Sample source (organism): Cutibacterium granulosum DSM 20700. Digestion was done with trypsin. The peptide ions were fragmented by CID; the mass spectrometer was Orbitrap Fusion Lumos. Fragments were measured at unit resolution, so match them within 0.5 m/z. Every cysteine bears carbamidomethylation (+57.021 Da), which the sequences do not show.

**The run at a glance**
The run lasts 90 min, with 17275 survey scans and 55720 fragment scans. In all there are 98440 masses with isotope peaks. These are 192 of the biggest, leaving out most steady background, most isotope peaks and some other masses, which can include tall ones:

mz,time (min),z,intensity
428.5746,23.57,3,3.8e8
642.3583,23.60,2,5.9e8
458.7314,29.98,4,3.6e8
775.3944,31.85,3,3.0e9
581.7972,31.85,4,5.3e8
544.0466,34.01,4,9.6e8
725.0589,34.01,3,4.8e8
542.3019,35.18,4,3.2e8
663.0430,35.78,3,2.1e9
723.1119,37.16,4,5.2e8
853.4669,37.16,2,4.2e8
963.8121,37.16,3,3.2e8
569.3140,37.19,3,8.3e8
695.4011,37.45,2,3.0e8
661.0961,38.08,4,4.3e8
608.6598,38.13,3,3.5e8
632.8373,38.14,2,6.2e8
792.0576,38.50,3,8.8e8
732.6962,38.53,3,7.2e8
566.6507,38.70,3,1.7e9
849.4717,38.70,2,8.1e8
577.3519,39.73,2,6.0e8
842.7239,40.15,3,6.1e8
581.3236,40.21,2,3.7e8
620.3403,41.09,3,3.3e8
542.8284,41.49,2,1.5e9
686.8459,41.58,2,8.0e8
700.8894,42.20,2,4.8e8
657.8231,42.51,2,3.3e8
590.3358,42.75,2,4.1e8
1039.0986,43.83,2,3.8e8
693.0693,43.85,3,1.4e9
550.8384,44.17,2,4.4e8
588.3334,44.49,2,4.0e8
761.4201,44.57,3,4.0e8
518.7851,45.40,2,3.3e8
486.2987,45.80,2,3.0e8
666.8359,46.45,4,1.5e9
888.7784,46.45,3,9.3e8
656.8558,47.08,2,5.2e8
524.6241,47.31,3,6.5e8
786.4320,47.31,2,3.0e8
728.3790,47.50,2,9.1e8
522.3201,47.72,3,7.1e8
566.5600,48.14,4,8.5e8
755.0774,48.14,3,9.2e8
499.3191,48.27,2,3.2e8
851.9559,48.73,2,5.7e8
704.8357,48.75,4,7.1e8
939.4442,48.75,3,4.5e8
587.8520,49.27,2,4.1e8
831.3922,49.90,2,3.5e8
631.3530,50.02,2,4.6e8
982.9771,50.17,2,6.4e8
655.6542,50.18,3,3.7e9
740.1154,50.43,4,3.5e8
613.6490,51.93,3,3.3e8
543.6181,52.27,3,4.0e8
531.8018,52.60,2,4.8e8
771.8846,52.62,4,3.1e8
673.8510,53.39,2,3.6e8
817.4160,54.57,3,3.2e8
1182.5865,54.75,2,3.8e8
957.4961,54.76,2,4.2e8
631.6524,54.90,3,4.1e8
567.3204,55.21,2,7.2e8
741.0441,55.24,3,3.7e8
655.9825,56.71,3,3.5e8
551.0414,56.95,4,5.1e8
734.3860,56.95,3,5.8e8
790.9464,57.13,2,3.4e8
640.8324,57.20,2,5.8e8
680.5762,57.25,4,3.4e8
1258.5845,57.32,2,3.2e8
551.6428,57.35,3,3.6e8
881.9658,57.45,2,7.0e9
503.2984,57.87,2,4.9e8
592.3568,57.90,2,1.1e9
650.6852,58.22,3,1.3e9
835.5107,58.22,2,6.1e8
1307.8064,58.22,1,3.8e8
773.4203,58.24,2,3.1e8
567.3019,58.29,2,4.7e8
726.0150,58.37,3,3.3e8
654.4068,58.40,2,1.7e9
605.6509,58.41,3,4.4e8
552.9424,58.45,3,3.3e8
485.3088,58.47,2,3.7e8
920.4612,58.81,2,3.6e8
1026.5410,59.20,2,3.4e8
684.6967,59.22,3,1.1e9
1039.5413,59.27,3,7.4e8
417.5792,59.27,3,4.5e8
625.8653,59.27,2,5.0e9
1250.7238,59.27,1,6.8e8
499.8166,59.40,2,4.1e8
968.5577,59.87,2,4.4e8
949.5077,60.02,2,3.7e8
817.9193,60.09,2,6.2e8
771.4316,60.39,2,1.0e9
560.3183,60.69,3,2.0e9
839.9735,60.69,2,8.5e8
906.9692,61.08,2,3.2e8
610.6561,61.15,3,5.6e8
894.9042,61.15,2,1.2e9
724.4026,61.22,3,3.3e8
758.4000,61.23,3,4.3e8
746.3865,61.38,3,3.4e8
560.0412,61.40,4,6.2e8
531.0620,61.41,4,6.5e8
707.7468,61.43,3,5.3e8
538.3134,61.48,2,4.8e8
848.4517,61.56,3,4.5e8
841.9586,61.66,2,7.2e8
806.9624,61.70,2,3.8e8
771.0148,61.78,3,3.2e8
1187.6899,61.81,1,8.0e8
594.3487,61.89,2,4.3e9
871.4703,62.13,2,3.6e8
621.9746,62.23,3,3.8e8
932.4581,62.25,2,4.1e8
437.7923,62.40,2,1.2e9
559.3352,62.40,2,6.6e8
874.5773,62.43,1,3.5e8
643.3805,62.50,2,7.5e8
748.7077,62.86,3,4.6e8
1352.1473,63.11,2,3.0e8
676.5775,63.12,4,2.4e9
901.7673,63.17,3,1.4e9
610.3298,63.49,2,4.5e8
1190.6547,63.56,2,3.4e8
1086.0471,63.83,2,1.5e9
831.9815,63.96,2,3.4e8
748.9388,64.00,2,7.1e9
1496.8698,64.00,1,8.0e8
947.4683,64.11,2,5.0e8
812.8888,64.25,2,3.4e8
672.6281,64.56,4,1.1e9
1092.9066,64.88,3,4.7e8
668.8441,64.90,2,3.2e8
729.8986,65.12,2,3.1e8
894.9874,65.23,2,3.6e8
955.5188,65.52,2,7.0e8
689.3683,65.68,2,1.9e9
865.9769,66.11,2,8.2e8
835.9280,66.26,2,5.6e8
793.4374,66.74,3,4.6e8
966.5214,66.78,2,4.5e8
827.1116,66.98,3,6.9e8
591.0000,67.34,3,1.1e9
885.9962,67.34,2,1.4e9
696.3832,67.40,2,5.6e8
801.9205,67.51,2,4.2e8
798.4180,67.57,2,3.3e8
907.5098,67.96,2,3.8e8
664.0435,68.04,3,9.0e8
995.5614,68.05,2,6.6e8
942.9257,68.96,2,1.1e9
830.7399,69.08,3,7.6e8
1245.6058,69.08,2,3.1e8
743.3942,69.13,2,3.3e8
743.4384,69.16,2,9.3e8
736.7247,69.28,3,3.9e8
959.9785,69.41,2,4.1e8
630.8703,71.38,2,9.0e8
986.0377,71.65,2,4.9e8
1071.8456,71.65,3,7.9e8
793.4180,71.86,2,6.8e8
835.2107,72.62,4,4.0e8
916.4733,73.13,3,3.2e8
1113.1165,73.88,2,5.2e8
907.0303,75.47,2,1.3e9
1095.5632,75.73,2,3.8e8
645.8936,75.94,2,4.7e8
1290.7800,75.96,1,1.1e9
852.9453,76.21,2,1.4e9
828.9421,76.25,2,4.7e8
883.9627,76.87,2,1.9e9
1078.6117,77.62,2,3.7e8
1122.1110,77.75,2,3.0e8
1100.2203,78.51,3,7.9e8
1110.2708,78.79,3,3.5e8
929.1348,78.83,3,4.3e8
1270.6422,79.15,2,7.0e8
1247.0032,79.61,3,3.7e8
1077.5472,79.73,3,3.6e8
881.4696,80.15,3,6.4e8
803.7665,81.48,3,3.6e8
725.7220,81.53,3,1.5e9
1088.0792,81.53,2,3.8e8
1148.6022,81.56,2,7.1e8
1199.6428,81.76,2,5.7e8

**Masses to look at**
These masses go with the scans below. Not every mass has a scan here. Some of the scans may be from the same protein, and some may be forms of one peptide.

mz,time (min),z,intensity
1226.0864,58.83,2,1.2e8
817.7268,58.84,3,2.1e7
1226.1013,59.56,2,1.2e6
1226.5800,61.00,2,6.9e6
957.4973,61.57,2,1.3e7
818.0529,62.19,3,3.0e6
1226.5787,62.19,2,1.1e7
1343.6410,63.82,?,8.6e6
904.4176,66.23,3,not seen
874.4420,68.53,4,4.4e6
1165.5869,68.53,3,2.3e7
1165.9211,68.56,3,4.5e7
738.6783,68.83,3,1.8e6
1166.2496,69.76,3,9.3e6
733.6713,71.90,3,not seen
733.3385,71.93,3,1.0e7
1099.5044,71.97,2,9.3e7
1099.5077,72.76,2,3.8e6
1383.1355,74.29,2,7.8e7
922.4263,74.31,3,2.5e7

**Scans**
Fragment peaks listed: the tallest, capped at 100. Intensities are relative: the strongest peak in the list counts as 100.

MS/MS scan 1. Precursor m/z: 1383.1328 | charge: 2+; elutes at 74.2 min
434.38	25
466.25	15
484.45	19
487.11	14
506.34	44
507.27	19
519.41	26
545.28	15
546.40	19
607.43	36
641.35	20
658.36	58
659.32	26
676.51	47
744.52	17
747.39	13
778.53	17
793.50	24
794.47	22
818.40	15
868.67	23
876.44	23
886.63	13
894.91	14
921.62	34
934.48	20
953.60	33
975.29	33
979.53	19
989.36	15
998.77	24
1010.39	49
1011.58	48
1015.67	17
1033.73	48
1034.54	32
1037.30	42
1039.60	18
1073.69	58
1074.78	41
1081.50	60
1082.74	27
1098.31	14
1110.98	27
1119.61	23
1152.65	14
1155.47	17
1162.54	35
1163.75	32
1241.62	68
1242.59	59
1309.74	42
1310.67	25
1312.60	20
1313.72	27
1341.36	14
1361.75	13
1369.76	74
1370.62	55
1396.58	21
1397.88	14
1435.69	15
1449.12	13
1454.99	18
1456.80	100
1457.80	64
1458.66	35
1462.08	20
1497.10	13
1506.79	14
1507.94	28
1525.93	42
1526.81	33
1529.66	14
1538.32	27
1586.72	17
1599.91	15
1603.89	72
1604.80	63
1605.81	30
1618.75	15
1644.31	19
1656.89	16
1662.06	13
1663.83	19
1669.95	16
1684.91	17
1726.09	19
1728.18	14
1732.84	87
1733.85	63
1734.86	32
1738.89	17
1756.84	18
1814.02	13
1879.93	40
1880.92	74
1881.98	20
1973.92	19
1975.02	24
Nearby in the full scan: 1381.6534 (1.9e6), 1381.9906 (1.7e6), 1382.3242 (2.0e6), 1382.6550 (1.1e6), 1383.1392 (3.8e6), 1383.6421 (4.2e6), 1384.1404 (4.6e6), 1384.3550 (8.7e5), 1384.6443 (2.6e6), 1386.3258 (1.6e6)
Fragment annotation: 434.38 b4; 506.34 y4; 507.27 y4 13C; 519.41 a5; 607.43 y5; 658.36 b6-H2O; 676.51 b6; 793.50 y7; 868.67 b8-H2O; 886.63 b8; 953.60 y8; 1010.39 y9; 1015.67 b9-H2O; 1033.73 b9; 1034.54 b9 13C; 1081.50 y10; 1162.54 b10; 1241.62 y11; 1242.59 y11 13C; 1309.74 b11; 1310.67 b11 13C; 1312.60 y12; 1369.76 y13; 1370.62 y13 13C; 1396.58 b12; 1435.69 b13-H2O; 1456.80 y14; 1457.80 y14 13C; 1506.79 b14-H2O; 1507.94 b14-NH3; 1586.72 y15-NH3; 1603.89 y15; 1604.80 y15 13C; 1684.91 b15; 1732.84 y16; 1733.85 y16 13C; 1738.89 b16-NH3; 1879.93 y17
Best candidate: GTQFLEPLFEFSGACAGCGETPYVK - confident

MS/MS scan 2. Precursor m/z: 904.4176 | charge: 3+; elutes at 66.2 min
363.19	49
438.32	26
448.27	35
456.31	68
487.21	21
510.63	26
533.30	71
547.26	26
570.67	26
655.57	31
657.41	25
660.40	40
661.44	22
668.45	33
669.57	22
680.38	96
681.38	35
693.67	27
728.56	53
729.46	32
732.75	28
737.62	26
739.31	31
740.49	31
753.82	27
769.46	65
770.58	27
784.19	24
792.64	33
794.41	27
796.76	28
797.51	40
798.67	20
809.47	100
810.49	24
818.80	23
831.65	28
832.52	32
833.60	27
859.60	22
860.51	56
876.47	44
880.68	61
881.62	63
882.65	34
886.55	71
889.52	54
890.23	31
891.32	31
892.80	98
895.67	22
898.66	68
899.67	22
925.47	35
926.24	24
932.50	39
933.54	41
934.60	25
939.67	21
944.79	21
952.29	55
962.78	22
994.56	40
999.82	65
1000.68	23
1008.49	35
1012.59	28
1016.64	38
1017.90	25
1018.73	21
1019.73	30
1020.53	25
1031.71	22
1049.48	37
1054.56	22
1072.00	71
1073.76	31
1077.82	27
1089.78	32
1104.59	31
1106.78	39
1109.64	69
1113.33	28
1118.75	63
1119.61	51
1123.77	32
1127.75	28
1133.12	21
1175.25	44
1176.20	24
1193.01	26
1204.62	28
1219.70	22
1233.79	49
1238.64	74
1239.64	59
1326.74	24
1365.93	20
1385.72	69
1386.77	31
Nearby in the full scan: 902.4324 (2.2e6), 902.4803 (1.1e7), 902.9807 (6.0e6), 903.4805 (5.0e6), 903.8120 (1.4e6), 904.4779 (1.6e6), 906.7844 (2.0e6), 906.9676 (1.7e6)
Fragment annotation: 363.19 y3; 533.30 y5; 668.45 b7; 680.38 y6; 681.38 y6 13C; 693.67 y12 2+; 737.62 b14 2+; 739.31 b8; 809.47 y7; 810.49 y7 13C; 859.60 b16 2+; 880.68 y8; 898.66 prec-H2O 3+; 925.47 b9; 952.29 b18 2+; 994.56 y9; 1012.59 b10; 1016.64 b19 2+; 1109.64 y10; 1118.75 b21 2+; 1175.25 b22 2+; 1238.64 y11; 1239.64 y11 13C; 1326.74 b13; 1385.72 y12; 1386.77 y12 13C
Best candidate: NADGRGPAWSNSLFEDNAEFGLGMR - confident

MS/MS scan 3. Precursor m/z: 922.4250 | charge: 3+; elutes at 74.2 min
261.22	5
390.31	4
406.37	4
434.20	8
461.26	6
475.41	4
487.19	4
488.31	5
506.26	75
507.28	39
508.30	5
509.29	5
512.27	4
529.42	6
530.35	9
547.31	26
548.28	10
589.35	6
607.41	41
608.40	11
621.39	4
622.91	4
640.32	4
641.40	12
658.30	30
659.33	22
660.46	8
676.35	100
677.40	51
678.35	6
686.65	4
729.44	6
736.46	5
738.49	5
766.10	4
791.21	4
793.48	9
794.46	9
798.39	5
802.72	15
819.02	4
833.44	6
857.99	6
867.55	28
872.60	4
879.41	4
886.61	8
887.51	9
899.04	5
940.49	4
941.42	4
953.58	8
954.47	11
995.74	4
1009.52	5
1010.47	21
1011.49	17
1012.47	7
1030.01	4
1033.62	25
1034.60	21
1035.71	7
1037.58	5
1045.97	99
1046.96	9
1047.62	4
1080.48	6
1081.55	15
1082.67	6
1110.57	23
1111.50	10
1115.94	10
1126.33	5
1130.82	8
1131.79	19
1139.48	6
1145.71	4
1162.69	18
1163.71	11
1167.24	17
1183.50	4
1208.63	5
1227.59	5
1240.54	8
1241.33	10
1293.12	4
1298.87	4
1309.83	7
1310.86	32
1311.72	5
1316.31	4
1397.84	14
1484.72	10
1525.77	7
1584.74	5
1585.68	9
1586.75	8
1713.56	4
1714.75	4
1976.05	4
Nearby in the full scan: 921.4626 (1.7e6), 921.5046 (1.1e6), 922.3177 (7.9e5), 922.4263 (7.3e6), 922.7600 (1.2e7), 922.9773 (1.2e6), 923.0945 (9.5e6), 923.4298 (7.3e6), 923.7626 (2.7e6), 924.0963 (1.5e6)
Same neutral mass as scan 1, in a different charge state and at about the same time. The peaks in common include that scan's b9, b10, y4, y5, y7, y8, y9 and y10.
Fragment annotation: 434.20 b4; 488.31 y4-H2O; 506.26 y4; 530.35 b5-NH3; 547.31 b5; 548.28 b5 13C; 589.35 y5-H2O; 607.41 y5; 608.40 y5 13C; 621.39 y11 2+; 658.30 b6-H2O; 676.35 b6; 677.40 b6 13C; 736.46 y6; 793.48 y7; 802.72 y15 2+; 857.99 y16-H2O 2+; 886.61 b8; 940.49 y17 2+; 953.58 y8; 1010.47 y9; 1011.49 y9 13C; 1033.62 b9; 1081.55 y10; 1082.67 y10 13C; 1130.82 b21 2+; 1162.69 b10; 1163.71 b10 13C; 1240.54 y22 2+; 1585.68 y15-H2O; 1586.75 y15-H2O 13C
Best candidate: GTQFLEPLFEFSGACAGCGETPYVK - confident

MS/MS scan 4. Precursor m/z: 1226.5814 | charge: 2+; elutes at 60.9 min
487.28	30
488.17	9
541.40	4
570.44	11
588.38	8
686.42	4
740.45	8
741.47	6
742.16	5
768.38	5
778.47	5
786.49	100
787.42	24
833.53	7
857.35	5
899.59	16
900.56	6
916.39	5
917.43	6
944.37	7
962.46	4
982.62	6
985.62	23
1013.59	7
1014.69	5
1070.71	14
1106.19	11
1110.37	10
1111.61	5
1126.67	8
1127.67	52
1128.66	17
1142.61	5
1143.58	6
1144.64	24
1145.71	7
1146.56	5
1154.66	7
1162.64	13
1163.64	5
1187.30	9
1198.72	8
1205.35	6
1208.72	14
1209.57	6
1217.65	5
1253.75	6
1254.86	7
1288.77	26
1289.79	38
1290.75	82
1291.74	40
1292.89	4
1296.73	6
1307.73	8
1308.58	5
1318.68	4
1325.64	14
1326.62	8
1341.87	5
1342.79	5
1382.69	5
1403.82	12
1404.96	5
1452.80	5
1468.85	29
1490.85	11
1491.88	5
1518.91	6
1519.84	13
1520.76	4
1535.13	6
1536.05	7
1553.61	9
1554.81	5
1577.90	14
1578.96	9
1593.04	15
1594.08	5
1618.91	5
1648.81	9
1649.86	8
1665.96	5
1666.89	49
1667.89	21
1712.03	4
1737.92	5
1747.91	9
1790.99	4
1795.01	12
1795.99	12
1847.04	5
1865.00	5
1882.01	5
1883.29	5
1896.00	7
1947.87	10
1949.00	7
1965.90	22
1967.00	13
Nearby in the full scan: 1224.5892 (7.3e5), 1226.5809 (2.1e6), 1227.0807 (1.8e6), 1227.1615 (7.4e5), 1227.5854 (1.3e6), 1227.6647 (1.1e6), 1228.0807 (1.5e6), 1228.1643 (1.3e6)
Fragment annotation: 487.28 y4; 488.17 y4 13C; 570.44 y5-H2O; 588.38 y5; 786.49 y7; 787.42 y7 13C; 857.35 b9-H2O; 899.59 y8; 900.56 y8 13C; 944.37 b10-H2O; 962.46 b10; 1013.59 y9; 1014.69 y9 13C; 1070.71 y10; 1126.67 y22 2+; 1127.67 y11; 1128.66 y11 13C; 1144.64 b12-H2O; 1162.64 b12; 1163.64 b12 13C; 1217.65 prec-H2O 2+; 1290.75 y12; 1291.74 y12 13C; 1307.73 b13-H2O; 1325.64 b13; 1326.62 b13 13C; 1382.69 b14; 1403.82 y13; 1404.96 y13 13C; 1490.85 y14; 1491.88 y14 13C; 1553.61 b16; 1554.81 b16 13C; 1577.90 y15; 1578.96 y15 13C; 1648.81 b17-H2O; 1649.86 b17-H2O 13C; 1666.89 b17; 1667.89 b17 13C; 1737.92 y16; 1795.01 y17; 1795.99 y17 13C; 1847.04 b19-H2O; 1865.00 b19; 1896.00 y18; 1947.87 b20-H2O; 1965.90 b20; 1967.00 y19
Best candidate: AEVAN[Deamidated]ATGCSSIYGGNLPTTPWGK - probable

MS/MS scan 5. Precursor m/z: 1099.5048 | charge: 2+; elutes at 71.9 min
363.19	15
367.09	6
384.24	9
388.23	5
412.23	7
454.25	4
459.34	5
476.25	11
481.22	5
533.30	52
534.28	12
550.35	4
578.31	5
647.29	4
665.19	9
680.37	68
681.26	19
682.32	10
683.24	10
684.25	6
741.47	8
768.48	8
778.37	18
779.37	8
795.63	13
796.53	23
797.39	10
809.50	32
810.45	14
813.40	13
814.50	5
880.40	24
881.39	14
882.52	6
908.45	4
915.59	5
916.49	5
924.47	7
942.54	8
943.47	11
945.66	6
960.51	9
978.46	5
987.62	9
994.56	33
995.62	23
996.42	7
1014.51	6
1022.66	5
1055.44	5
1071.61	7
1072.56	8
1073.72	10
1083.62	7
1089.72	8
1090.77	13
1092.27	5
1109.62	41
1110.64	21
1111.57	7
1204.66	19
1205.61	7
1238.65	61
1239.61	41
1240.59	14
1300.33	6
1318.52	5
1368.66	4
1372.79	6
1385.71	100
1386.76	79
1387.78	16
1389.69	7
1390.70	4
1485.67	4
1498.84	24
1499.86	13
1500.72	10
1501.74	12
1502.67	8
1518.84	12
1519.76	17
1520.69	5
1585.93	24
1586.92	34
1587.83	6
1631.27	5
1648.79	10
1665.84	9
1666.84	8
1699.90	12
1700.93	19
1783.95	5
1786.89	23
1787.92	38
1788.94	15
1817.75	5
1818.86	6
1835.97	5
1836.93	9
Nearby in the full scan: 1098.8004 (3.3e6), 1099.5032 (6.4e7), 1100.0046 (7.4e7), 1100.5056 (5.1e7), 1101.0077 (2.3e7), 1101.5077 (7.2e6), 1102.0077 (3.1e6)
Compared with scan 2, this peptide measures about 513.24 Da lighter. Recurring here: that scan's y5, y6, y7, y8, y9, y10, y11 and y12. Moved by the same mass: that scan's b9 to 412.23 (b4 here), b13 to 813.40 (b8 here).
Fragment annotation: 363.19 y3; 384.24 a4; 412.23 b4; 459.34 y4-NH3; 476.25 y4; 481.22 b5-H2O; 533.30 y5; 534.28 y5 13C; 680.37 y6; 681.26 y6 13C; 796.53 b8-NH3; 797.39 b8-NH3 13C; 809.50 y7; 810.45 y7 13C; 813.40 b8; 814.50 b8 13C; 880.40 y8; 881.39 y8 13C; 942.54 b9-H2O; 943.47 b9-NH3; 960.51 b9; 994.56 y9; 995.62 y9 13C; 1022.66 y18 2+; 1071.61 b10-H2O; 1072.56 b10-NH3; 1089.72 b10; 1090.77 prec-H2O 2+; 1109.62 y10; 1110.64 y10 13C; 1204.66 b11; 1205.61 b11 13C; 1238.65 y11; 1239.61 y11 13C; 1318.52 b12; 1368.66 y12-NH3; 1372.79 b13-NH3; 1385.71 y12; 1386.76 y12 13C; 1389.69 b13; 1390.70 b13 13C; 1498.84 y13; 1499.86 y13 13C; 1501.74 b14-NH3; 1502.67 b14-NH3 13C; 1518.84 b14; 1585.93 y14; 1648.79 b15-NH3; 1665.84 b15; 1666.84 b15 13C; 1699.90 y15; 1786.89 y16; 1818.86 b17-NH3; 1835.97 b17
Best candidate: GPAWSNSLFEDNAEFGLGMR - confident

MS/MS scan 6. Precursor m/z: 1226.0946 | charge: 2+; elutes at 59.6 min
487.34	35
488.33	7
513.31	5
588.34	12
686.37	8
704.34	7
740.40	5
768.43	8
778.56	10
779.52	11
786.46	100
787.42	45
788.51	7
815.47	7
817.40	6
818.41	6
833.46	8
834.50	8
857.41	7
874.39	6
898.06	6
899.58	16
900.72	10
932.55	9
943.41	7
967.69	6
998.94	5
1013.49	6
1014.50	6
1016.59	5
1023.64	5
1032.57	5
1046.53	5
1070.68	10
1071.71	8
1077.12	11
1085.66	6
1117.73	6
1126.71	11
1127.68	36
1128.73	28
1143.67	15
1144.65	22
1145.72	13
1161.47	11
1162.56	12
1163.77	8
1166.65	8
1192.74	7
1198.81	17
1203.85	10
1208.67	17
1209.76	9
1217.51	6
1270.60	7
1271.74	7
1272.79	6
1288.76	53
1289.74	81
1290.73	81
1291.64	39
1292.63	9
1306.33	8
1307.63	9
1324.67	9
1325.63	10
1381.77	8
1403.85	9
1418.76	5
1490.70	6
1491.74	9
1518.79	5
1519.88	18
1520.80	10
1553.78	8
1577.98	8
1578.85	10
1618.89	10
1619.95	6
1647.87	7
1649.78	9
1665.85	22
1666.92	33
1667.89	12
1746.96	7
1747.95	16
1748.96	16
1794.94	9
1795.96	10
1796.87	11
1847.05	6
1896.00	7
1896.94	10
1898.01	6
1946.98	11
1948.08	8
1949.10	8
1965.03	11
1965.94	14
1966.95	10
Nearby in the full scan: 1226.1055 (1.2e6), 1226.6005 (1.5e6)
Against scan 4, the neutral mass is about 0.97 Da lighter. Shared peaks include scan 4's y10, y11, y12, y13, y14, y15, y17 and y18.
Fragment annotation: 487.34 y4; 488.33 y4 13C; 588.34 y5; 686.37 a8; 768.43 y7-H2O; 786.46 y7; 787.42 y7 13C; 857.41 b9-NH3; 874.39 b9; 898.06 y17 2+; 899.58 y8; 900.72 y8 13C; 943.41 b10-H2O; 1013.49 y9; 1070.68 y10; 1071.71 y10 13C; 1127.68 y11; 1128.73 y11 13C; 1143.67 b12-H2O; 1144.65 b12-NH3; 1145.72 b12-NH3 13C; 1161.47 b12; 1290.73 y12; 1291.64 y12 13C; 1307.63 b13-NH3; 1324.67 b13; 1381.77 b14; 1403.85 y13; 1490.70 y14; 1577.98 y15; 1647.87 b17-H2O; 1665.85 b17; 1794.94 y17; 1795.96 y17 13C; 1896.00 y18; 1896.94 y18 13C; 1946.98 b20-H2O; 1948.08 b20-H2O 13C; 1965.03 b20; 1965.94 b20 13C
Best candidate: AEVANATGCSSIYGGNLPTTPWGK - probable

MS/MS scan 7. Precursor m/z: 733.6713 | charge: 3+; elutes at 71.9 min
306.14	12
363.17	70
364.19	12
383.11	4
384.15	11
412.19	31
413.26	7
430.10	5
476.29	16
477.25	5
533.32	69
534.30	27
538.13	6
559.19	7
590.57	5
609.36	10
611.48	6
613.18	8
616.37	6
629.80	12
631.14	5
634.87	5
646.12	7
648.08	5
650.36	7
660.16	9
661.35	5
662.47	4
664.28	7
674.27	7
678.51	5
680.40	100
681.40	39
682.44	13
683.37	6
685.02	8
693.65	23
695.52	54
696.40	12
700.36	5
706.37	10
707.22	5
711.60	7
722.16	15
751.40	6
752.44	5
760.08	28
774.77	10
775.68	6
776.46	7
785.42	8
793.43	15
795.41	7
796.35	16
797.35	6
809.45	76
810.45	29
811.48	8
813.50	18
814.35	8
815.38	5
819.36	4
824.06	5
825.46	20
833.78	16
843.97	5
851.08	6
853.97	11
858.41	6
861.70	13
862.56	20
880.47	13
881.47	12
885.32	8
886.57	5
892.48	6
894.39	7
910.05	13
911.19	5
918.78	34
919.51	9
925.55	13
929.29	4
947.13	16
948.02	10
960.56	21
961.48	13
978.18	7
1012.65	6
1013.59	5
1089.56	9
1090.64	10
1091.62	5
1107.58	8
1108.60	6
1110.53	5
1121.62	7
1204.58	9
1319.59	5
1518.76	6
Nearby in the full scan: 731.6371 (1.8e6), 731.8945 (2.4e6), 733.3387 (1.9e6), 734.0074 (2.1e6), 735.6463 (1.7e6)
Against scan 5, this peptide measures about 1.00 Da heavier. The peaks in common include scan 5's b10, b11, y3, y4, y5, y6, y7 and y8.
Fragment annotation: 306.14 y2; 363.17 y3; 364.19 y3 13C; 412.19 b4; 413.26 b4 13C; 476.29 y4; 477.25 y4 13C; 533.32 y5; 534.30 y5 13C; 613.18 b6; 680.40 y6; 681.40 y6 13C; 693.65 y12 2+; 695.52 b13 2+; 700.36 b7; 795.41 b8-H2O; 796.35 b8-NH3; 797.35 b8-NH3 13C; 809.45 y7; 810.45 y7 13C; 813.50 b8; 814.35 b8 13C; 833.78 b15 2+; 851.08 y15 2+; 862.56 b16 2+ or y8-H2O; 880.47 y8; 894.39 y16 2+; 910.05 b17-H2O 2+; 918.78 b17 2+; 960.56 b9; 961.48 b9 13C; 1089.56 b10; 1110.53 y10; 1204.58 b11; 1319.59 b12
Best candidate: GPAWSNSLFEDN[Deamidated]AEFGLGMR - possible; or GPAWSNSLFEDNAEFGLGMR at M+1 - unlikely

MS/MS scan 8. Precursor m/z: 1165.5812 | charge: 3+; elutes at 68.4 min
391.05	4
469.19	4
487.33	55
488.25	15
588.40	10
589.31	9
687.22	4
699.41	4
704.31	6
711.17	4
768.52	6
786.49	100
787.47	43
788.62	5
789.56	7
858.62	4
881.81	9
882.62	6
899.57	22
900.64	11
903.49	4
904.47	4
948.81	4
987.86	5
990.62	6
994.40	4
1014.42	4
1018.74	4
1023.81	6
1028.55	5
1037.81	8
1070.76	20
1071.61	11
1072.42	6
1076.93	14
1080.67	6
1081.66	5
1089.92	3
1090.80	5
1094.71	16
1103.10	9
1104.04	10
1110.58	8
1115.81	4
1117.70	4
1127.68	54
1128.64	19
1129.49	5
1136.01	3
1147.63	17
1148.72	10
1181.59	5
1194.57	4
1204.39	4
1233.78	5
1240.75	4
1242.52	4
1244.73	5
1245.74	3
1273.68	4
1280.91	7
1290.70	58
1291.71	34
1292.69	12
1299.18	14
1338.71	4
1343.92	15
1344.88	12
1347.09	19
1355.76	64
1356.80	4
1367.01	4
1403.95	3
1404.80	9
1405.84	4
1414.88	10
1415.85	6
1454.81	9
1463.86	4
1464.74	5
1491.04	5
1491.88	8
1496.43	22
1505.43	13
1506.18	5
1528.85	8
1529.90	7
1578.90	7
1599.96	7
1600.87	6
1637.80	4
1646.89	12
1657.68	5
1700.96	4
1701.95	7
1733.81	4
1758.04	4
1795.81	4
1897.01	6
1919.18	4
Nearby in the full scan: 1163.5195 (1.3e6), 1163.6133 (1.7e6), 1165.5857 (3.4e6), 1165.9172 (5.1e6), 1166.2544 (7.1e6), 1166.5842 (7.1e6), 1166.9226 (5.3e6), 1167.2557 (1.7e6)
Against scan 6, the neutral mass is about 1043.55 Da heavier. Shared peaks include scan 6's y4, y5, y7, y8, y10, y11 and y12.
Fragment annotation: 487.33 y4; 488.25 y4 13C; 588.40 y5; 768.52 y7-H2O; 786.49 y7; 787.47 y7 13C; 789.56 y15 2+; 899.57 y8; 900.64 y8 13C; 1070.76 y10; 1071.61 y10 13C; 1076.93 y21 2+; 1103.10 b21 2+; 1110.58 y11-NH3; 1115.81 b10; 1127.68 y11; 1128.64 y11 13C; 1244.73 b11; 1245.74 b11 13C; 1273.68 y12-NH3; 1290.70 y12; 1291.71 y12 13C; 1343.92 b12; 1344.88 b12 13C; 1414.88 b13; 1415.85 b13 13C; 1463.86 y28 2+; 1528.85 b14; 1529.90 b14 13C; 1599.96 b15; 1600.87 b15 13C; 1700.96 b16; 1758.04 b17
Best candidate: LITQLFGDRAEVANATGCSSIYGGNLPTTPWGK - confident

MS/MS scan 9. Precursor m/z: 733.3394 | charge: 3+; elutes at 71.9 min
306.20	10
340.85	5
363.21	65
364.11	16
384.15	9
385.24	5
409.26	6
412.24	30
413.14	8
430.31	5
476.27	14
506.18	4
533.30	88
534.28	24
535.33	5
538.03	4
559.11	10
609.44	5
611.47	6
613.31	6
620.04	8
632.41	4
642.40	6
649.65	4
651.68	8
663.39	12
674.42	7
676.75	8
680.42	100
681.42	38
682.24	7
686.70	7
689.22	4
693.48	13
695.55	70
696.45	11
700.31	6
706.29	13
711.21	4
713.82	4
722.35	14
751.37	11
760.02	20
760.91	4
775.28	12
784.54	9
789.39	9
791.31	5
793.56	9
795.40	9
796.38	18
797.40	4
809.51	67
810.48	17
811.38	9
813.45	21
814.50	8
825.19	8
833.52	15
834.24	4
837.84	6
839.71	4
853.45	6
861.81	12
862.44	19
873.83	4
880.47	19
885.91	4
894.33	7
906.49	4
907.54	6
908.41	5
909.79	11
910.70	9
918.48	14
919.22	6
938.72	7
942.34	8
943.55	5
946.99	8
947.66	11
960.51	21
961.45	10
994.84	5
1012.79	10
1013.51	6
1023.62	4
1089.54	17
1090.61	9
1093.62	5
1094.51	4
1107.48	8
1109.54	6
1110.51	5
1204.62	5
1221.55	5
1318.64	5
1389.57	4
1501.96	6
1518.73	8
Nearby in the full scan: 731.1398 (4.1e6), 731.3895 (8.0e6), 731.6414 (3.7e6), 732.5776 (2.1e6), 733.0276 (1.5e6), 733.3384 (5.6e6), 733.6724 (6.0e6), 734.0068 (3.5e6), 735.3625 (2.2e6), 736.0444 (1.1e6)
Same neutral mass as scan 5, in a different charge state and at about the same time. The peaks in common include that scan's b14, y3, y4, y5, y6, y7, y8 and y10.
Fragment annotation: 306.20 y2; 340.85 y6 2+; 363.21 y3; 364.11 y3 13C; 412.24 b4; 413.14 b4 13C; 476.27 y4; 533.30 y5; 534.28 y5 13C; 613.31 b6; 620.04 y11 2+; 663.39 y6-NH3; 680.42 y6; 681.42 y6 13C; 693.48 y12 2+; 695.55 b13 2+; 700.31 b7; 760.02 b14 2+; 784.54 y14-H2O 2+; 793.56 y14 2+; 795.40 b8-H2O; 796.38 b8-NH3; 797.40 b8-NH3 13C; 809.51 y7; 810.48 y7 13C; 813.45 b8; 814.50 b8 13C; 833.52 b15 2+; 861.81 b16 2+; 880.47 y8; 918.48 b17 2+; 946.99 b18 2+; 960.51 b9; 961.45 b9 13C; 1012.79 b19 2+; 1089.54 b10; 1090.61 b10 13C; 1109.54 y10; 1110.51 y10 13C; 1204.62 b11; 1221.55 y11-NH3; 1318.64 b12; 1389.57 b13; 1518.73 b14
Best candidate: GPAWSNSLFEDNAEFGLGMR - confident

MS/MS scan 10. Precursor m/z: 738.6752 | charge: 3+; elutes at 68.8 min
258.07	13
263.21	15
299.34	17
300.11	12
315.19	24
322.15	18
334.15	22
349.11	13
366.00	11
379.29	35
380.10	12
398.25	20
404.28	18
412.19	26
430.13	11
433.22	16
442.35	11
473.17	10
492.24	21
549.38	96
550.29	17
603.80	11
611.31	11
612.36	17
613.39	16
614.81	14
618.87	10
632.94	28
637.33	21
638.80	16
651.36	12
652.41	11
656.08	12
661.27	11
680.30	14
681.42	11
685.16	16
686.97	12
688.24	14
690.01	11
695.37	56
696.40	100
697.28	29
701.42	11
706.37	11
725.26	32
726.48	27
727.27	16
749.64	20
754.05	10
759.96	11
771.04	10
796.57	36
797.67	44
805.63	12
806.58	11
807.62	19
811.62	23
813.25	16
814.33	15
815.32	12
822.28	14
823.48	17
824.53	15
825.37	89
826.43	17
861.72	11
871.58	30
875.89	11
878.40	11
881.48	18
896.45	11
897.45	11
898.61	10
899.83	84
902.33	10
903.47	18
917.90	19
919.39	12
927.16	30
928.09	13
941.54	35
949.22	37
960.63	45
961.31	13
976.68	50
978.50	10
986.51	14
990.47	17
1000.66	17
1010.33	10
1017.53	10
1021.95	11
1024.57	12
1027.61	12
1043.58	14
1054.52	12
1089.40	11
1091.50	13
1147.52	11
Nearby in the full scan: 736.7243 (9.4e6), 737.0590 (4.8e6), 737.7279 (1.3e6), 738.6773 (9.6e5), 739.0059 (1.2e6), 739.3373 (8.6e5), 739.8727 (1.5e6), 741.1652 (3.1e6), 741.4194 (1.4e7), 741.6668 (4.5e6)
Compared with scan 9, this peptide measures about 16.01 Da heavier. The peaks in common include scan 9's b4, b9, b10, b13 2+ and b14 2+. Moved by the same mass: scan 9's y2 to 322.15, y3 to 379.29, y4 to 492.24, y5 to 549.38, y6 to 696.40.
Fragment annotation: 322.15 y2; 379.29 y3; 380.10 y3 13C; 412.19 b4; 492.24 y4; 549.38 y5; 550.29 y5 13C; 695.37 b13 2+; 696.40 y6; 697.28 y6 13C; 701.42 y12 2+; 759.96 b14 2+; 825.37 y7; 826.43 y7 13C; 896.45 y8; 960.63 b9; 1010.33 y9; 1089.40 b10
Best candidate: GPAWSNSLFEDNAEFGLGM[Oxidation]R - probable

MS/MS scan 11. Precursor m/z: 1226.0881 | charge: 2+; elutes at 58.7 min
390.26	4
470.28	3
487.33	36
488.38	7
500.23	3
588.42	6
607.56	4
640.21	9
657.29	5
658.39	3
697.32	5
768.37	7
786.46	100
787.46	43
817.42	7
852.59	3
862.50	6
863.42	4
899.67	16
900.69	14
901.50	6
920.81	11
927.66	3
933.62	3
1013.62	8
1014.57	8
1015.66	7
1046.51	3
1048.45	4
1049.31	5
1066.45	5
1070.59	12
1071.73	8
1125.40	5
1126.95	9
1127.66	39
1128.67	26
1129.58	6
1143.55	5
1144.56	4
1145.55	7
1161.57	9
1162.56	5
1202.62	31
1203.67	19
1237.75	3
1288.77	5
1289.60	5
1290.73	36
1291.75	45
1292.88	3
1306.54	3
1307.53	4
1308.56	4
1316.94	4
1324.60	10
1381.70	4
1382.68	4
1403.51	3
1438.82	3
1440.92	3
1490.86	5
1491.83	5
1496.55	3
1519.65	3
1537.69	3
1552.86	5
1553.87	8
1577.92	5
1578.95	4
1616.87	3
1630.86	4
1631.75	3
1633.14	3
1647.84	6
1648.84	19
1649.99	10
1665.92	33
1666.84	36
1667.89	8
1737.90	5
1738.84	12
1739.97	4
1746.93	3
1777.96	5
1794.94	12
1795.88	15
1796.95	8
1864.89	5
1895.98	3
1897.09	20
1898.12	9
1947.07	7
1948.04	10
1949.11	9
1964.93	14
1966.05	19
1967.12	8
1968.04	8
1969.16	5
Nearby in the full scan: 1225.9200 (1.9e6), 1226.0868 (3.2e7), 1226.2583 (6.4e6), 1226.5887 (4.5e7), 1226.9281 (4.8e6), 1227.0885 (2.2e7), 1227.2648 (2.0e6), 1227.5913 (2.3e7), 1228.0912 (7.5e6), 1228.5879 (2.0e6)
The same precursor as scan 6. The peaks in common include scan 6's y9, y10, y11, y12, y14, y15, y17 and y18.
Fragment annotation: 390.26 y3; 470.28 y4-NH3; 487.33 y4; 488.38 y4 13C; 588.42 y5; 640.21 b7-NH3; 657.29 b7; 658.39 b7 13C; 697.32 b8-NH3; 768.37 y7-H2O; 786.46 y7; 787.46 y7 13C; 899.67 y8; 933.62 a10; 1013.62 y9; 1048.45 b11; 1070.59 y10; 1071.73 y10 13C; 1127.66 y11; 1128.67 y11 13C; 1143.55 b12-H2O; 1161.57 b12; 1162.56 b12 13C; 1290.73 y12; 1306.54 b13-H2O; 1307.53 b13-NH3; 1308.56 b13-NH3 13C; 1324.60 b13; 1381.70 b14; 1382.68 b14 13C; 1438.82 b15; 1490.86 y14; 1491.83 y14 13C; 1552.86 b16; 1577.92 y15; 1578.95 y15 13C; 1647.84 b17-H2O; 1648.84 b17-NH3; 1649.99 b17-NH3 13C; 1665.92 b17; 1666.84 b17 13C; 1737.90 y16; 1777.96 y17-NH3; 1794.94 y17; 1795.88 y17 13C; 1895.98 y18; 1947.07 b20-H2O; 1948.04 b20-NH3; 1949.11 b20-NH3 13C; 1964.93 b20; 1966.05 b20 13C
Best candidate: AEVANATGCSSIYGGNLPTTPWGK - confident

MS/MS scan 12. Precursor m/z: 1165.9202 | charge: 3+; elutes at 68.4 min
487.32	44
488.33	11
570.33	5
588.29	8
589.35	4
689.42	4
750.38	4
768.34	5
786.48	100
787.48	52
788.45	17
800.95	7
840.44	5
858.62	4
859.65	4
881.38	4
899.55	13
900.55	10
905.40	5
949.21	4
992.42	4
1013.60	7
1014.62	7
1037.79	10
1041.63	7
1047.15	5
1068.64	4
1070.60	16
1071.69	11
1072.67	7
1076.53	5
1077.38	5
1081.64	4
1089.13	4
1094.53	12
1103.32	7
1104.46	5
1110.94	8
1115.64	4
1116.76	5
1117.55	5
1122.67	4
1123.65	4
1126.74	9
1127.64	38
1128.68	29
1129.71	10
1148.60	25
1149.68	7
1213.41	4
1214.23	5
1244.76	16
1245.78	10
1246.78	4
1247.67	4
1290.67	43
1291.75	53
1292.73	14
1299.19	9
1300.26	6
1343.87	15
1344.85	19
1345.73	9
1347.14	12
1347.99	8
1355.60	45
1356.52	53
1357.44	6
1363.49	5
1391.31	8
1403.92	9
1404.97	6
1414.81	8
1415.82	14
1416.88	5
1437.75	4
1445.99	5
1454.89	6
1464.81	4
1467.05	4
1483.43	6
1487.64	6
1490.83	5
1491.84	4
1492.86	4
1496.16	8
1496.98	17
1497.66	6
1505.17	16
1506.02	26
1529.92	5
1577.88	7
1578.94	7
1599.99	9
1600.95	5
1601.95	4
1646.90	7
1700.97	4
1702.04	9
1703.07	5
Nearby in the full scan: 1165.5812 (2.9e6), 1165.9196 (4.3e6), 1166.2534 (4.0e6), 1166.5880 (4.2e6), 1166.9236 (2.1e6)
Relative to scan 8, the neutral mass is about 1.02 Da heavier. Recurring here: that scan's b13, y4, y5, y7, y8, y10, y11 and y12.
Fragment annotation: 487.32 y4; 488.33 y4 13C; 570.33 y5-H2O; 588.29 y5; 589.35 y5 13C; 689.42 y6; 786.48 y7; 787.48 y7 13C; 800.95 b15 2+; 899.55 y8; 1013.60 y9; 1041.63 y20 2+; 1047.15 b20 2+; 1070.60 y10; 1071.69 y10 13C; 1094.53 b21-H2O 2+; 1115.64 b10; 1126.74 y22 2+; 1127.64 y11; 1128.68 y11 13C; 1244.76 b11; 1245.78 b11 13C; 1290.67 y12; 1299.19 b25 2+; 1343.87 b12; 1355.60 b26 2+; 1403.92 y13; 1404.97 y13 13C; 1414.81 b13; 1454.89 b28 2+; 1490.83 y14; 1491.84 y14 13C; 1505.17 b29 2+; 1529.92 b14; 1577.88 y15; 1578.94 y15 13C; 1646.90 b31 2+; 1702.04 b16; 1703.07 b16 13C
Best candidate: LITQLFGDRAEVAN[Deamidated]ATGCSSIYGGNLPTTPWGK - possible; or LITQ[Deamidated]LFGDRAEVANATGCSSIYGGNLPTTPWGK - unlikely

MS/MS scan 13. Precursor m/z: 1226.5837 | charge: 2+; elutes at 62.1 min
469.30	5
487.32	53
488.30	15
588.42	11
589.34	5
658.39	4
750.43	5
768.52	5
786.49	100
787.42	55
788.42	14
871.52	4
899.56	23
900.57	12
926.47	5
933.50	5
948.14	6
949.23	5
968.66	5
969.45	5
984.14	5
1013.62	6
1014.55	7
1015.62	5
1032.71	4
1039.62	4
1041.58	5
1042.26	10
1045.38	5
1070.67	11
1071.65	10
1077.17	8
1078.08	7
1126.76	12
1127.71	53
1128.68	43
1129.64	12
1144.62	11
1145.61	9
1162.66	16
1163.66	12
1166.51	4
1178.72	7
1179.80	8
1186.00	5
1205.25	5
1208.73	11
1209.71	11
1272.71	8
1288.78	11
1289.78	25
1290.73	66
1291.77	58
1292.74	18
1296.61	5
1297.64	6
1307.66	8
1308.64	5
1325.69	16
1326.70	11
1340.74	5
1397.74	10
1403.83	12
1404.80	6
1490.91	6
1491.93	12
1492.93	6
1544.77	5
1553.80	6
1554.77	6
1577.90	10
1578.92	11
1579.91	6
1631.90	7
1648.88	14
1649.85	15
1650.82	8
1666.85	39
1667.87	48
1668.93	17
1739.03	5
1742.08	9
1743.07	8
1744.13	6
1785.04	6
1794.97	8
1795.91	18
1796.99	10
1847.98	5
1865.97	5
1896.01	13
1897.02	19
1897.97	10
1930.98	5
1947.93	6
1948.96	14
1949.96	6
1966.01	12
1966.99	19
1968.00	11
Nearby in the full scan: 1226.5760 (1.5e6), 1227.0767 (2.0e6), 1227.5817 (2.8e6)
Same precursor as scan 4. Recurring here: scan 4's y12, y13, y14, y15, y17, y18, y19 and y22 2+.
Fragment annotation: 487.32 y4; 488.30 y4 13C; 588.42 y5; 589.34 y5 13C; 658.39 b7; 768.52 y7-H2O; 786.49 y7; 787.42 y7 13C; 899.56 y8; 900.57 y8 13C; 984.14 y19 2+; 1013.62 y9; 1041.58 y20 2+; 1070.67 y10; 1077.17 y21 2+; 1126.76 y22 2+; 1127.71 y11; 1128.68 y11 13C; 1144.62 b12-H2O; 1162.66 b12; 1163.66 b12 13C; 1272.71 y12-H2O; 1290.73 y12; 1291.77 y12 13C; 1297.64 a13; 1307.66 b13-H2O; 1325.69 b13; 1326.70 b13 13C; 1403.83 y13; 1404.80 y13 13C; 1490.91 y14; 1553.80 b16; 1554.77 b16 13C; 1577.90 y15; 1578.92 y15 13C; 1648.88 b17-H2O; 1666.85 b17; 1667.87 b17 13C; 1794.97 y17; 1847.98 b19-NH3; 1896.01 y18; 1897.02 y18 13C; 1947.93 b20-H2O; 1948.96 b20-NH3; 1966.01 b20; 1966.99 y19; 1968.00 y19 13C
Best candidate: AEVAN[Deamidated]ATGCSSIYGGNLPTTPWGK - probable

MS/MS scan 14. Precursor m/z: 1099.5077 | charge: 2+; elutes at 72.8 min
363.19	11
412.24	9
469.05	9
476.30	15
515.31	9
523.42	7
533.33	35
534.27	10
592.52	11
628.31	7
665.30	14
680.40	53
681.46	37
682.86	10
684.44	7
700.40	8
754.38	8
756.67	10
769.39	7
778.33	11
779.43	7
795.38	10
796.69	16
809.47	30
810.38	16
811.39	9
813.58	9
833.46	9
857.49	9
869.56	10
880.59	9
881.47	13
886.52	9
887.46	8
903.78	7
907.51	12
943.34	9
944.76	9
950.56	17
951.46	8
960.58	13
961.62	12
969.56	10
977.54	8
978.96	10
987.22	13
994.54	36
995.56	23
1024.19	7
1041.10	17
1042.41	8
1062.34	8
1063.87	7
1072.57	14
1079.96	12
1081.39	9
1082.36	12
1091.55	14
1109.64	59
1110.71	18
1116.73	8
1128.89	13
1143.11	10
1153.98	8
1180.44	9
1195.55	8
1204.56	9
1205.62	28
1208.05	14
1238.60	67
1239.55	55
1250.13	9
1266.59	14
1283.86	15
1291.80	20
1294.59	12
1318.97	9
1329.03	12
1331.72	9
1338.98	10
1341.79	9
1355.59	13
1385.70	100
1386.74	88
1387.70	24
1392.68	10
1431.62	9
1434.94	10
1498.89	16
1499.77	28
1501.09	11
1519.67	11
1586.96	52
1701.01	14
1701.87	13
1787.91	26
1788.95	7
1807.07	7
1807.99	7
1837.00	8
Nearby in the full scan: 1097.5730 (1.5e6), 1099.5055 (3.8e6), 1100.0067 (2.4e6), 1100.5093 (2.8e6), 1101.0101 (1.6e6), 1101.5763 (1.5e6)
Same neutral mass as scan 9, at another charge. The peaks in common include that scan's b11, y3, y4, y5, y6, y7, y8 and y10.
Fragment annotation: 363.19 y3; 412.24 b4; 476.30 y4; 515.31 y5-H2O; 533.33 y5; 534.27 y5 13C; 680.40 y6; 684.44 y12-H2O 2+; 700.40 b7; 795.38 b8-H2O; 809.47 y7; 810.38 y7 13C; 813.58 b8; 880.59 y8; 960.58 b9; 977.54 y9-NH3; 987.22 y17 2+; 994.54 y9; 995.56 y9 13C; 1072.57 b10-NH3; 1109.64 y10; 1110.71 y10 13C; 1204.56 b11; 1238.60 y11; 1239.55 y11 13C; 1385.70 y12; 1386.74 y12 13C; 1498.89 y13
Best candidate: GPAWSNSLFEDNAEFGLGMR - confident

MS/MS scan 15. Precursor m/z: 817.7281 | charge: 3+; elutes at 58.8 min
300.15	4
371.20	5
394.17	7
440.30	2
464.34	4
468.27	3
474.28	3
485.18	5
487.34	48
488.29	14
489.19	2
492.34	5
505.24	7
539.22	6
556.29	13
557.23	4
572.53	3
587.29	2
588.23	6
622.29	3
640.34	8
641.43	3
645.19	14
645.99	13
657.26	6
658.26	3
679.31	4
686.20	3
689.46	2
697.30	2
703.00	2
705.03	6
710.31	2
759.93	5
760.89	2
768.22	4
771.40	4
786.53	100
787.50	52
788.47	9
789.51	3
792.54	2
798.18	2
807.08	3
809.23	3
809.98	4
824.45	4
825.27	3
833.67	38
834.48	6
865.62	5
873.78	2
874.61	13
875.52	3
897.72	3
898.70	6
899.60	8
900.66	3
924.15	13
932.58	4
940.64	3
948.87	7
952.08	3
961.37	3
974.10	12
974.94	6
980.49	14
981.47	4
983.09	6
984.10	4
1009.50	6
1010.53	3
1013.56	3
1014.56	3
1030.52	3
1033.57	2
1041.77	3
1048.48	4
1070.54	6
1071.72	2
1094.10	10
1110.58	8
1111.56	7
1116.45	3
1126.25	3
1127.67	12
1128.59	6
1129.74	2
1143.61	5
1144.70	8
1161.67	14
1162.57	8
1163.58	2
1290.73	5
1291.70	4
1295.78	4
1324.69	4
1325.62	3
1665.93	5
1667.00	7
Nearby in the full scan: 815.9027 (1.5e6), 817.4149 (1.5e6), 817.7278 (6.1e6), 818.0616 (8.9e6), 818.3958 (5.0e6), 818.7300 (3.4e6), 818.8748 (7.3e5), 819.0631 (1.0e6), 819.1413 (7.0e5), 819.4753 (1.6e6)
The same neutral mass as scan 11, in a different charge state and at about the same time. The peaks in common include that scan's b13, b17, y4, y7, y8, y9, y11 and y12.
Fragment annotation: 300.15 b3; 371.20 b4; 468.27 b5-NH3; 487.34 y4; 488.29 y4 13C; 556.29 b6; 557.23 b6 13C; 640.34 b7-NH3; 641.43 b7-NH3 13C; 689.46 y6; 786.53 y7; 787.50 y7 13C; 833.67 b17 2+; 874.61 b9; 875.52 b9 13C; 899.60 y8; 900.66 y8 13C; 932.58 b19 2+; 974.10 b20-H2O 2+; 983.09 b20 2+; 1013.56 y9; 1030.52 b11-H2O; 1048.48 b11; 1110.58 y11-NH3; 1126.25 y22 2+; 1127.67 y11; 1128.59 y11 13C; 1143.61 b12-H2O; 1161.67 b12; 1162.57 b12 13C; 1290.73 y12; 1291.70 y12 13C; 1324.69 b13; 1325.62 b13 13C; 1665.93 b17
Best candidate: AEVANATGCSSIYGGNLPTTPWGK - confident

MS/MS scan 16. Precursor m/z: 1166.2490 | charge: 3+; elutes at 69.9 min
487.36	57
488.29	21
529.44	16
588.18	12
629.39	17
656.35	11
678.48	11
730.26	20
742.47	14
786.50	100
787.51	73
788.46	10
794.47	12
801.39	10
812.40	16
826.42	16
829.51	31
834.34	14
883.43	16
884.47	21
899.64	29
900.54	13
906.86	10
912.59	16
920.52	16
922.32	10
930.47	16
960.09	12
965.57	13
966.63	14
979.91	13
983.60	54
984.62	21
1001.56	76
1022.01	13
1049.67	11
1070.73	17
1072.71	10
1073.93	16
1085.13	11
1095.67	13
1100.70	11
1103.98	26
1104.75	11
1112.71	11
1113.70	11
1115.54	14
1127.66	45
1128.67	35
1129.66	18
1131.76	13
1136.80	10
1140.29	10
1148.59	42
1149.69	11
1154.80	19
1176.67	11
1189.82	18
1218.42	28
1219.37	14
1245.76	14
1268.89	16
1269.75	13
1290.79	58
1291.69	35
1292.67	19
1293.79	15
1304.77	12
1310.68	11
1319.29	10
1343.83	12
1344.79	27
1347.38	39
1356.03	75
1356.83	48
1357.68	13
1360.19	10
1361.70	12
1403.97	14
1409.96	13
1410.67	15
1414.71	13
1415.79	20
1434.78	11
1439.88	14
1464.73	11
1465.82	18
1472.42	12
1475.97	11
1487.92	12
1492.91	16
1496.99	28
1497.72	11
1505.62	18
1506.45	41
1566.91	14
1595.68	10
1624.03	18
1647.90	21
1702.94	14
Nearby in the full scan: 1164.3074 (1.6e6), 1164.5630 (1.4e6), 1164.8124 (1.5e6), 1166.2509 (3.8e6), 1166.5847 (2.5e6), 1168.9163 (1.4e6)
Fragment annotation: 487.36 y4; 488.29 y4 13C; 786.50 y7; 899.64 y8; 900.54 y8 13C; 960.09 b18 2+; 1070.73 y10; 1127.66 y11; 1128.67 y11 13C; 1290.79 y12; 1291.69 y12 13C; 1304.77 y25 2+; 1343.83 b12; 1356.03 b26 2+
Best candidate: LITQLFGDRAEVAN[Deamidated]ATGCSSIYGGNLPTTPWGK at M+1 - unlikely; or LITQLFGDR[Deamidated]AEVAN[Deamidated]ATGCSSIYGGNLPTTPWGK - unlikely; or LITQ[Deamidated]LFGDRAEVANATGCSSIYGGNLPTTPWGK at M+1 - unlikely; or LITQ[Deamidated]LFGDRAEVAN[Deamidated]ATGCSSIYGGNLPTTPWGK - unlikely

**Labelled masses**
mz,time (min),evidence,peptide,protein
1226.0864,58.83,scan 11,AEVANATGCSSIYGGNLPTTPWGK,Pyruvate-flavodoxin oxidoreductase (A0A9X5R0A4)
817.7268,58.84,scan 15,AEVANATGCSSIYGGNLPTTPWGK,Pyruvate-flavodoxin oxidoreductase (A0A9X5R0A4)
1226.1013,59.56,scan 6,AEVANATGCSSIYGGNLPTTPWGK,Pyruvate-flavodoxin oxidoreductase (A0A9X5R0A4)
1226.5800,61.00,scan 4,AEVAN[Deamidated]ATGCSSIYGGNLPTTPWGK,Pyruvate-flavodoxin oxidoreductase (A0A9X5R0A4)
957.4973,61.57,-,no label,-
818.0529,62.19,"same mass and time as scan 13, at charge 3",AEVAN[Deamidated]ATGCSSIYGGNLPTTPWGK,Pyruvate-flavodoxin oxidoreductase (A0A9X5R0A4)
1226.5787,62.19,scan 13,AEVAN[Deamidated]ATGCSSIYGGNLPTTPWGK,Pyruvate-flavodoxin oxidoreductase (A0A9X5R0A4)
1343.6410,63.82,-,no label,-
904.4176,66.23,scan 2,NADGRGPAWSNSLFEDNAEFGLGMR,Pyruvate-flavodoxin oxidoreductase (A0A9X5R0A4)
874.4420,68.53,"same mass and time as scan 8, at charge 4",LITQLFGDRAEVANATGCSSIYGGNLPTTPWGK,Pyruvate-flavodoxin oxidoreductase (A0A9X5R0A4)
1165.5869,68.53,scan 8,LITQLFGDRAEVANATGCSSIYGGNLPTTPWGK,Pyruvate-flavodoxin oxidoreductase (A0A9X5R0A4)
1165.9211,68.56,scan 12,LITQLFGDRAEVAN[Deamidated]ATGCSSIYGGNLPTTPWGK (site uncertain),Pyruvate-flavodoxin oxidoreductase (A0A9X5R0A4)
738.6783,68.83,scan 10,GPAWSNSLFEDNAEFGLGM[Oxidation]R,Pyruvate-flavodoxin oxidoreductase (A0A9X5R0A4)
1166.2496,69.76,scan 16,LITQLFGDRAEVAN[Deamidated]ATGCSSIYGGNLPTTPWGK at M+1 (only a guess),"Pyruvate-flavodoxin oxidoreductase (A0A9X5R0A4), if the peptide is right"
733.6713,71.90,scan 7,GPAWSNSLFEDN[Deamidated]AEFGLGMR (uncertain),Pyruvate-flavodoxin oxidoreductase (A0A9X5R0A4)
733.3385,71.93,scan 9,GPAWSNSLFEDNAEFGLGMR,Pyruvate-flavodoxin oxidoreductase (A0A9X5R0A4)
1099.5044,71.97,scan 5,GPAWSNSLFEDNAEFGLGMR,Pyruvate-flavodoxin oxidoreductase (A0A9X5R0A4)
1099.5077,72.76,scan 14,GPAWSNSLFEDNAEFGLGMR,Pyruvate-flavodoxin oxidoreductase (A0A9X5R0A4)
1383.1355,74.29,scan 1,GTQFLEPLFEFSGACAGCGETPYVK,Pyruvate-flavodoxin oxidoreductase (A0A9X5R0A4)
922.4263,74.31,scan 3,GTQFLEPLFEFSGACAGCGETPYVK,Pyruvate-flavodoxin oxidoreductase (A0A9X5R0A4)

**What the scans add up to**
- Scans 1, 2, 3, 4, 5, 6, 7, 8, 9, 10, 11, 12, 13, 14 and 15: 5 peptides of Pyruvate-flavodoxin oxidoreductase (L860_08700, A0A9X5R0A4). These scans cover residues 808-890 of its 1199 residues. Scan 16 may belong here too.